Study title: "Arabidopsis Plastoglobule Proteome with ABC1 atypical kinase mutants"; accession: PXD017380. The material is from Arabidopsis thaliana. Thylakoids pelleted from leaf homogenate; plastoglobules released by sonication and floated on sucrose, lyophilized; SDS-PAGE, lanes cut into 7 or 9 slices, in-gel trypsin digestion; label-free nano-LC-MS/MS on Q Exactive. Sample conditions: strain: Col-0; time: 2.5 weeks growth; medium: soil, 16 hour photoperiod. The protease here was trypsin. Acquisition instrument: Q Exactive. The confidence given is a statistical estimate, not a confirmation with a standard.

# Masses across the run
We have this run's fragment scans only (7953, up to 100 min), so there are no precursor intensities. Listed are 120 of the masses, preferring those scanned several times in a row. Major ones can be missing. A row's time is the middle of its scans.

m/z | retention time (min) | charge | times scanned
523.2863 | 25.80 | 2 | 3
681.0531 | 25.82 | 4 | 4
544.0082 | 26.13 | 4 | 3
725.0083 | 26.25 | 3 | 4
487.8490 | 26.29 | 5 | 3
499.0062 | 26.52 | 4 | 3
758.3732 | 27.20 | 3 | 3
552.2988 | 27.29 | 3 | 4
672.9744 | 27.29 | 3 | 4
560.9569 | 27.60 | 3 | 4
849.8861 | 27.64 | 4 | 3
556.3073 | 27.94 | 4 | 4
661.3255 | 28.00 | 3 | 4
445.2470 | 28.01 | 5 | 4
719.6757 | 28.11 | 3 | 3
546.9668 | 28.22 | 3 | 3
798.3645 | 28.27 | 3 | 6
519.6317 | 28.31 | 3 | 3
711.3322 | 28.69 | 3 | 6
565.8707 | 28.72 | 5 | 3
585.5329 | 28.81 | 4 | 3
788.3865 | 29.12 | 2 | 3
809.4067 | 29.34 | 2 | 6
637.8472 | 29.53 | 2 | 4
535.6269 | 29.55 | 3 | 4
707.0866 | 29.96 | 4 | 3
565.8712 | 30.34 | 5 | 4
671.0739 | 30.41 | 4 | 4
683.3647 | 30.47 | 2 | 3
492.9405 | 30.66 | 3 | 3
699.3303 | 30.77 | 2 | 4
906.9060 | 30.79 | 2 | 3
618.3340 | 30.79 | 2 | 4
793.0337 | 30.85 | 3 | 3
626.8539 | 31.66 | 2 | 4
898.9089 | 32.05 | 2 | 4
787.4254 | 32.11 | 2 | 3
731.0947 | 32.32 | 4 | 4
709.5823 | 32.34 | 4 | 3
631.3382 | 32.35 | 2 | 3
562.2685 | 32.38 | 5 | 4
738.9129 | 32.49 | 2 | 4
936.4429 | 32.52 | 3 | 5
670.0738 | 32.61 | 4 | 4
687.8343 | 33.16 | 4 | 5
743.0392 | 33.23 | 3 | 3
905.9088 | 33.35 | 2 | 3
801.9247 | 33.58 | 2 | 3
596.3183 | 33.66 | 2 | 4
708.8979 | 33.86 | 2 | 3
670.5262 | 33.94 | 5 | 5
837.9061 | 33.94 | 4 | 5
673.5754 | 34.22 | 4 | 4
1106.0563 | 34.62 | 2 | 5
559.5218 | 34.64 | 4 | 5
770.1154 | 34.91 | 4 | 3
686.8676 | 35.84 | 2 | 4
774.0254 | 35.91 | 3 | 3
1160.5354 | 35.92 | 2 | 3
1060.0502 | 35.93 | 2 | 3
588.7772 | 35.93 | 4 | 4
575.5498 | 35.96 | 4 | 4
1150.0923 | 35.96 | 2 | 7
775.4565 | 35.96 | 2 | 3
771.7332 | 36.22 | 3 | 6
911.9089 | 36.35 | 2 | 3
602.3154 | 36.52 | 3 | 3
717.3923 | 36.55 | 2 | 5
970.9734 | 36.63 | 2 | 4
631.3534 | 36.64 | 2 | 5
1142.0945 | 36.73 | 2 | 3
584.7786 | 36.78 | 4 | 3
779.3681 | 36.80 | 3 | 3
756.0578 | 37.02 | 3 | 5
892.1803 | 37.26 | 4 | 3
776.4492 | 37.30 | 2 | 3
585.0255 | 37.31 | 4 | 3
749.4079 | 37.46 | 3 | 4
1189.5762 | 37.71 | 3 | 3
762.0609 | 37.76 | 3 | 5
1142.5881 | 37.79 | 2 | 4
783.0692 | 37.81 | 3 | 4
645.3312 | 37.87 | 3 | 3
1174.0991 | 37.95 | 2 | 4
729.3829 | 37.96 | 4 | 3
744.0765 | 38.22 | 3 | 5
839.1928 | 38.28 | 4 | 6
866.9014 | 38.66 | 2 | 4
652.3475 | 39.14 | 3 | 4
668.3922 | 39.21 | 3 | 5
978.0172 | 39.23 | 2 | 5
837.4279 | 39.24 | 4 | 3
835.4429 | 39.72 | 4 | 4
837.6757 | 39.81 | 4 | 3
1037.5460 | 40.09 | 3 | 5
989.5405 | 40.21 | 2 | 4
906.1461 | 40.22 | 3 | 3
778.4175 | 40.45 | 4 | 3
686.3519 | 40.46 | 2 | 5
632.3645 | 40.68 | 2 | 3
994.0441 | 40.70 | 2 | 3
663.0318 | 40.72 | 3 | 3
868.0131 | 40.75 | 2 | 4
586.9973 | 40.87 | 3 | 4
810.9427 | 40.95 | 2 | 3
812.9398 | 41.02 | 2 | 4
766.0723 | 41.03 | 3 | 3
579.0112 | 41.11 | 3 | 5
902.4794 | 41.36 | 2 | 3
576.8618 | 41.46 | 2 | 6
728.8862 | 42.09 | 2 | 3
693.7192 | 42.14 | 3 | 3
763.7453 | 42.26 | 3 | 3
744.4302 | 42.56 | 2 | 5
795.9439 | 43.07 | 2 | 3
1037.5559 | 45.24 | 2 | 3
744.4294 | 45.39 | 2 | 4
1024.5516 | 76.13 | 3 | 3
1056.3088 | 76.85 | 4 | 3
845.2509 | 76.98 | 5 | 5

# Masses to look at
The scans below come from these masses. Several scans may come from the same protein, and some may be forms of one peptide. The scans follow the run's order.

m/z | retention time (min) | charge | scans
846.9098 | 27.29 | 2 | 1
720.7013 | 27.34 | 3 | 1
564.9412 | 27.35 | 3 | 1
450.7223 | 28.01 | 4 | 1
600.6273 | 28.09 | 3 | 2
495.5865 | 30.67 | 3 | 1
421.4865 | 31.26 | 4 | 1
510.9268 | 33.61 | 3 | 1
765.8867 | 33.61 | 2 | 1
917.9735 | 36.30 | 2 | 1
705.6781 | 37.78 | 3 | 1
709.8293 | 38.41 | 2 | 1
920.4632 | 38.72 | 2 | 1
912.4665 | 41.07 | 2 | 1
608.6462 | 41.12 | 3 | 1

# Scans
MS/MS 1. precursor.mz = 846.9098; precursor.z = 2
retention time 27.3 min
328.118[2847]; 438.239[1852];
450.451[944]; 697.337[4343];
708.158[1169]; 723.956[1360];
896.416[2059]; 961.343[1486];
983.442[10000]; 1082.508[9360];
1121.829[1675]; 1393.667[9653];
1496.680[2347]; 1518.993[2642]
Candidate sequences:
1) LADPDVVSNQSEYQK (confidence 90%)
From: Peptide chain release factor APG3, chloroplastic (APG3, Q8RX79)
Interpreted peaks:
983.442	y8+
1393.667	y12+
1082.508	y9+
697.337	y12++
328.118	internal-DPD
896.416	y7+
438.239	y3+

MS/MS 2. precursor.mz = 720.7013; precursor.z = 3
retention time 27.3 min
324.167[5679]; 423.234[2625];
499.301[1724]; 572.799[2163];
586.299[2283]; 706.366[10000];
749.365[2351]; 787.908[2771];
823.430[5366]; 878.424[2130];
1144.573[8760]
Candidate sequences:
1) VSHVYYPGLPSHPEHELAK (confidence 90%)
From: Cystathionine gamma-synthase 1, chloroplastic (CGS1, P55217)
Interpreted peaks:
706.366	y13++
1144.573	y10+
324.167	b3+
823.430	y7+
787.908	y14++
423.234	b4+
749.365	b6+
586.299	b5+
572.799	y10++

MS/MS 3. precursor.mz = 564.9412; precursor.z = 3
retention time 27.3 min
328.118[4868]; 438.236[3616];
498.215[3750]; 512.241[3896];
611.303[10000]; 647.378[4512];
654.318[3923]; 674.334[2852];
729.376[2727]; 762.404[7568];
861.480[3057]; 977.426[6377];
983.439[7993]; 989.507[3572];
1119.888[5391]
Candidate sequences:
1) LADPDVVSNQSEYQK (confidence 90%)
From: Peptide chain release factor APG3, chloroplastic (APG3, Q8RX79)
Interpreted peaks:
611.303	b6+
983.439	y8+
654.318	y5+
512.241	b5+
438.236	y3+

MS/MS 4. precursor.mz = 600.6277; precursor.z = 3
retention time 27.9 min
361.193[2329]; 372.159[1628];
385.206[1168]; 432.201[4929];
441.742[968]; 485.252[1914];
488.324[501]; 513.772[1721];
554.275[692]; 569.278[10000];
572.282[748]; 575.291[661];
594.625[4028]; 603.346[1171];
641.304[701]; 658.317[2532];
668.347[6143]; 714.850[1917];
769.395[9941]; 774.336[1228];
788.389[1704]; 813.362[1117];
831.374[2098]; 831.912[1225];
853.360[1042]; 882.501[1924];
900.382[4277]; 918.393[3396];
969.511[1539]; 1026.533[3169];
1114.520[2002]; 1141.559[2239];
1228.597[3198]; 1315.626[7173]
Candidate sequences:
1) HSFLSSDGSLTVHAGER (confidence 99%)
From: Cystathionine gamma-synthase 1, chloroplastic (CGS1, P55217)
Interpreted peaks:
569.278	y5+
769.395	y7+
1315.626	y13+
668.347	y6+
900.382	b9-H2O+
594.625	prec-H2O+++
918.393	b9+
1228.597	y12+
1026.533	y10+
658.317	y13++
1141.559	y11+
831.374	b8+
1114.520	b11-H2O+
714.850	y14++
485.252	b4+
513.772	y10++
788.389	y15++
969.511	y9+
774.336	b7+
831.912	y16++
385.206	y7++
813.362	b8-H2O+
441.742	y8++
572.282	b5+
641.304	b6-H2O+
554.275	b5-H2O+

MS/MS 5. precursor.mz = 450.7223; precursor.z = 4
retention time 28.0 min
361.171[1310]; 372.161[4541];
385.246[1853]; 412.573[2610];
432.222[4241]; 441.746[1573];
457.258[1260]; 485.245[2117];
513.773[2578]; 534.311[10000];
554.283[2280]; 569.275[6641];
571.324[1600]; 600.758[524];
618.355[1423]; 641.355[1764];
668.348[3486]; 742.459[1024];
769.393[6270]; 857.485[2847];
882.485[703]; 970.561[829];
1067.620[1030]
Same neutral mass as scan 4, in a different charge state and at about the same time. Shared peaks include scan 4's b4+, y5+, y6+, y7+, y8++ and y10++.
Candidate sequences:
1) HSFLSSDGSLTVHAGER (confidence 99%)
From: Cystathionine gamma-synthase 1, chloroplastic (CGS1, P55217)
Interpreted peaks:
569.275	y5+
769.393	y7+
372.161	b3+
432.222	y4+
668.348	y6+
513.773	y10++
554.283	b5-H2O+
485.245	b4+
441.746	y8++
457.258	a4+
882.485	y8+

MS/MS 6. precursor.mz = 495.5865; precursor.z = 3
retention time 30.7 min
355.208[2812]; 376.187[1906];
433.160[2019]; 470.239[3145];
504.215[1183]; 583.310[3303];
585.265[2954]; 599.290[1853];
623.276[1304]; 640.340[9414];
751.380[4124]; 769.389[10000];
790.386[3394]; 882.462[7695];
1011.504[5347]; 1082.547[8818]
Candidate sequences:
1) VATMAEIEGLDAHK (confidence 99%)
From: Histidinol dehydrogenase, chloroplastic (HISN8, Q9C5U8)
Interpreted peaks:
769.389	y7+
640.340	y6+
1082.547	y10+
882.462	y8+
1011.504	y9+
751.380	y7-H2O+
583.310	y5+
470.239	y4+
585.265	b6-H2O+
355.208	y3+
376.187	y7-H2O++

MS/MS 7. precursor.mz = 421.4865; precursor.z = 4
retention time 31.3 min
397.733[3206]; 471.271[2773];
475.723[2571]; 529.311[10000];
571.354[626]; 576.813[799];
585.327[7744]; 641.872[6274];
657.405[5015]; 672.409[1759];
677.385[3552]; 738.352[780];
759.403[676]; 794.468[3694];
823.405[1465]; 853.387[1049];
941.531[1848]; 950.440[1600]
Candidate sequences:
1) VETAIDLFHKPSGIR (confidence 99%)
From: Peptide chain release factor APG3, chloroplastic (APG3, Q8RX79)
Interpreted peaks:
529.311	y5+
585.327	y10++
641.872	y11++
657.405	y6+
794.468	y7+
677.385	y12++
397.733	y7++
471.271	y8++
941.531	y8+
576.813	y10-NH3++

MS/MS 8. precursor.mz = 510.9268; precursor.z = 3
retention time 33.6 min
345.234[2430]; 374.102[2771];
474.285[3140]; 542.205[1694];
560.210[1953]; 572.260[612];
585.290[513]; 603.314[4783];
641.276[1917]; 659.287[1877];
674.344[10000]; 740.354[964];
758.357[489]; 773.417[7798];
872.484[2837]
Candidate sequences:
1) SVDEEVVVAEEGIR (confidence 90%)
From: Cystathionine gamma-synthase 1, chloroplastic (CGS1, P55217)
Interpreted peaks:
674.344	y6+
773.417	y7+
603.314	y5+
872.484	y8+
641.276	b6-H2O+
659.287	b6+
542.205	b5-H2O+
740.354	b7-H2O+
585.290	y5-H2O+
758.357	b7+

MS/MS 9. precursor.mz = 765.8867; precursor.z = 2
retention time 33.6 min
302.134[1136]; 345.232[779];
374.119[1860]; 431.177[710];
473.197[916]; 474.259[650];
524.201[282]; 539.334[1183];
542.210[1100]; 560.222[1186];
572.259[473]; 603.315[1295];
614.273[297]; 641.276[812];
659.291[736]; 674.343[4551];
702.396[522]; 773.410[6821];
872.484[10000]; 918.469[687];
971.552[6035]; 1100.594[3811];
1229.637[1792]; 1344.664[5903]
The same neutral mass as scan 8, at another charge and at about the same time. Recurring here: that scan's b6+, y5+, y6+, y7+ and y8+.
Candidate sequences:
1) SVDEEVVVAEEGIR (confidence 99%)
From: Cystathionine gamma-synthase 1, chloroplastic (CGS1, P55217)
Interpreted peaks:
872.484	y8+
773.410	y7+
971.552	y9+
1344.664	y12+
674.343	y6+
1100.594	y10+
374.119	internal-DEE
1229.637	y11+
603.315	y5+
560.222	b5+
302.134	b3+
542.210	b5-H2O+
641.276	b6-H2O+
659.291	b6+
431.177	b4+

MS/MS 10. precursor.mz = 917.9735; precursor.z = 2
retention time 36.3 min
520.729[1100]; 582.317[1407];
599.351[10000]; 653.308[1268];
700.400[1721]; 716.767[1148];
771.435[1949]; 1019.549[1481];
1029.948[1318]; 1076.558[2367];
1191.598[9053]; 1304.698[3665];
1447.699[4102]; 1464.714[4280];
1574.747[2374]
Candidate sequences:
1) GTLVC[Carbamidomethyl]IDGTFATPLNQK (confidence 99%)
From: Cystathionine gamma-synthase 1, chloroplastic (CGS1, P55217)
Interpreted peaks:
599.351	y5+
1191.598	y11+
1464.714	y13+
1447.699	y13-NH3+
1304.698	y12+
771.435	y7+
700.400	y6+
1019.549	y9+
582.317	y5-NH3+

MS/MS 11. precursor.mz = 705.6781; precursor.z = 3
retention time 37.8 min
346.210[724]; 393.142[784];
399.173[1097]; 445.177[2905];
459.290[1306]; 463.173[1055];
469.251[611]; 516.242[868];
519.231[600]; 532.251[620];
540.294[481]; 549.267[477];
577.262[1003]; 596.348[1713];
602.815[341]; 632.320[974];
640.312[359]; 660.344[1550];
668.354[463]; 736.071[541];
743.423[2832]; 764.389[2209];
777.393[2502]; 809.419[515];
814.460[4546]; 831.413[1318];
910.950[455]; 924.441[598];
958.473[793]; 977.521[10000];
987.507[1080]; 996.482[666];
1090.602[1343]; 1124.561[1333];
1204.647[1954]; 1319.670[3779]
Candidate sequences:
1) EAFDVAYDNIYAFHLAQK (confidence 99%)
From: Histidinol dehydrogenase, chloroplastic (HISN8, Q9C5U8)
Interpreted peaks:
977.521	y8+
814.460	y7+
1319.670	y11+
445.177	b4-H2O+
743.423	y6+
777.393	y13++
1204.647	y10+
596.348	y5+
660.344	y11++
1090.602	y9+
459.290	y4+
393.142	internal-YDN
346.210	y3+

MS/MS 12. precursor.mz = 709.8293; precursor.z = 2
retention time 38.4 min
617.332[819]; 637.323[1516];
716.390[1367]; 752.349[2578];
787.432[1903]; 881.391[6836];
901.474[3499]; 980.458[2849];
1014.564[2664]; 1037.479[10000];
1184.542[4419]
Candidate sequences:
1) FSFGVEDFEDVK (confidence 99%)
From: Cystathionine gamma-synthase 1, chloroplastic (CGS1, P55217)
Interpreted peaks:
1037.479	y9+
881.391	y7+
1184.542	y10+
980.458	y8+
752.349	y6+
637.323	y5+
Likely co-fragmented peptide: EAGFLNAVDEVVR (2+, m/z 709.87): y6+ 716.390, y7+ 787.432, y8+ 901.474, y9+ 1014.564

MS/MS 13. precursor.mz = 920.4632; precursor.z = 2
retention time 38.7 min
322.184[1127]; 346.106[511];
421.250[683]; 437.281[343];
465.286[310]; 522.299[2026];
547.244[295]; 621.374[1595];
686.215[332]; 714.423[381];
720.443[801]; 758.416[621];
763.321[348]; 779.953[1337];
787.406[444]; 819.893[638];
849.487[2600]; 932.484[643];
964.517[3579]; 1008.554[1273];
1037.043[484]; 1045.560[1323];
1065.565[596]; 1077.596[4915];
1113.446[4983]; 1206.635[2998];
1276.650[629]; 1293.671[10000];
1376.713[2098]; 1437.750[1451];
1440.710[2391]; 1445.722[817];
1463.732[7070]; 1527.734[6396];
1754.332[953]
Candidate sequences:
1) LAQSM[Oxidation]SELDEVVTVFR (confidence 99%)
From: Peptide chain release factor APG3, chloroplastic (APG3, Q8RX79)
Interpreted peaks:
1293.671	y11+
1463.732	y13-CH4SO+
1527.734	y13+
1077.596	y9+
964.517	y8+
1206.635	y10+
849.487	y7+
1440.710	y12+
1376.713	y12-CH4SO+
522.299	y4+
621.374	y5+
322.184	y2+
720.443	y6+
421.250	y3+
819.893	y14-NH3++
1276.650	y11-NH3+
763.321	b7+
547.244	b5+

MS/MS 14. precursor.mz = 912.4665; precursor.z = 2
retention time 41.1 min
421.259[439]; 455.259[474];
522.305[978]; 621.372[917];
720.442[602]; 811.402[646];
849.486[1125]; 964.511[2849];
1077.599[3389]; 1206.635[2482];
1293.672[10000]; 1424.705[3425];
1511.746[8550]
Compared with scan 13, the neutral mass is about 15.99 Da lighter. Shared peaks include scan 13's y4+, y5+, y6+, y7+, y8+, y9+, y10+ and y11+. Moved by the same mass: scan 13's y12+ to 1424.705, y13+ to 1511.746.
Candidate sequences:
1) LAQSMSELDEVVTVFR (confidence 99%)
From: Peptide chain release factor APG3, chloroplastic (APG3, Q8RX79)
Interpreted peaks:
1293.672	y11+
1511.746	y13+
1424.705	y12+
1077.599	y9+
964.511	y8+
1206.635	y10+
849.486	y7+
522.305	y4+
621.372	y5+
811.402	y14-H2O++
720.442	y6+
421.259	y3+

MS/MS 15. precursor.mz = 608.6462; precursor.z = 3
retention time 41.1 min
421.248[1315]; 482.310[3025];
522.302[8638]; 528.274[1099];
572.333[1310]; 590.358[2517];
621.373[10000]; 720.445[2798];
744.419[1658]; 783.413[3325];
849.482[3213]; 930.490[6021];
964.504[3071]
The same neutral mass as scan 14, in a different charge state and at about the same time. Recurring here: scan 14's y3+, y4+, y5+, y6+, y7+ and y8+.
Candidate sequences:
1) LAQSMSELDEVVTVFR (confidence 90%)
From: Peptide chain release factor APG3, chloroplastic (APG3, Q8RX79)
Interpreted peaks:
621.373	y5+
522.302	y4+
849.482	y7+
964.504	y8+
720.445	y6+
421.248	y3+

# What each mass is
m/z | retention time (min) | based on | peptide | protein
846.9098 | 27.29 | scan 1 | LADPDVVSNQSEYQK | APG3
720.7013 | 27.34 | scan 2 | VSHVYYPGLPSHPEHELAK | CGS1
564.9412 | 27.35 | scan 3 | LADPDVVSNQSEYQK | APG3
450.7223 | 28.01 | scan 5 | HSFLSSDGSLTVHAGER | CGS1
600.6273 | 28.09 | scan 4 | HSFLSSDGSLTVHAGER | CGS1
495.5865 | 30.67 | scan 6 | VATMAEIEGLDAHK | HISN8
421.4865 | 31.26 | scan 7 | VETAIDLFHKPSGIR | APG3
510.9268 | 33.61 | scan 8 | SVDEEVVVAEEGIR | CGS1
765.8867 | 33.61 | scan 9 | SVDEEVVVAEEGIR | CGS1
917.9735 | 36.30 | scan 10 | GTLVC[Carbamidomethyl]IDGTFATPLNQK | CGS1
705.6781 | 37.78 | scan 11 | EAFDVAYDNIYAFHLAQK | HISN8
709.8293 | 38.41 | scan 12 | FSFGVEDFEDVK | CGS1
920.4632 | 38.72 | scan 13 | LAQSM[Oxidation]SELDEVVTVFR | APG3
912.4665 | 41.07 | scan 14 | LAQSMSELDEVVTVFR | APG3
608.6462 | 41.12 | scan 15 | LAQSMSELDEVVTVFR | APG3

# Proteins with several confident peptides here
- Scans 1, 3, 7, 13, 14 and 15: 3 peptides of Peptide chain release factor APG3, chloroplastic (APG3, Q8RX79). These scans cover residues 75-105 and 295-309 of its 422 residues.
- Scans 2, 4, 5, 8, 9, 10 and 12: 5 peptides of Cystathionine gamma-synthase 1, chloroplastic (CGS1, P55217). These scans cover residues 143-156, 169-185, 348-364, 452-470 and 542-553 of its 563 residues.
- Scans 6 and 11: 2 peptides of Histidinol dehydrogenase, chloroplastic (HISN8, Q9C5U8). These scans cover residues 111-128 and 437-450 of its 466 residues.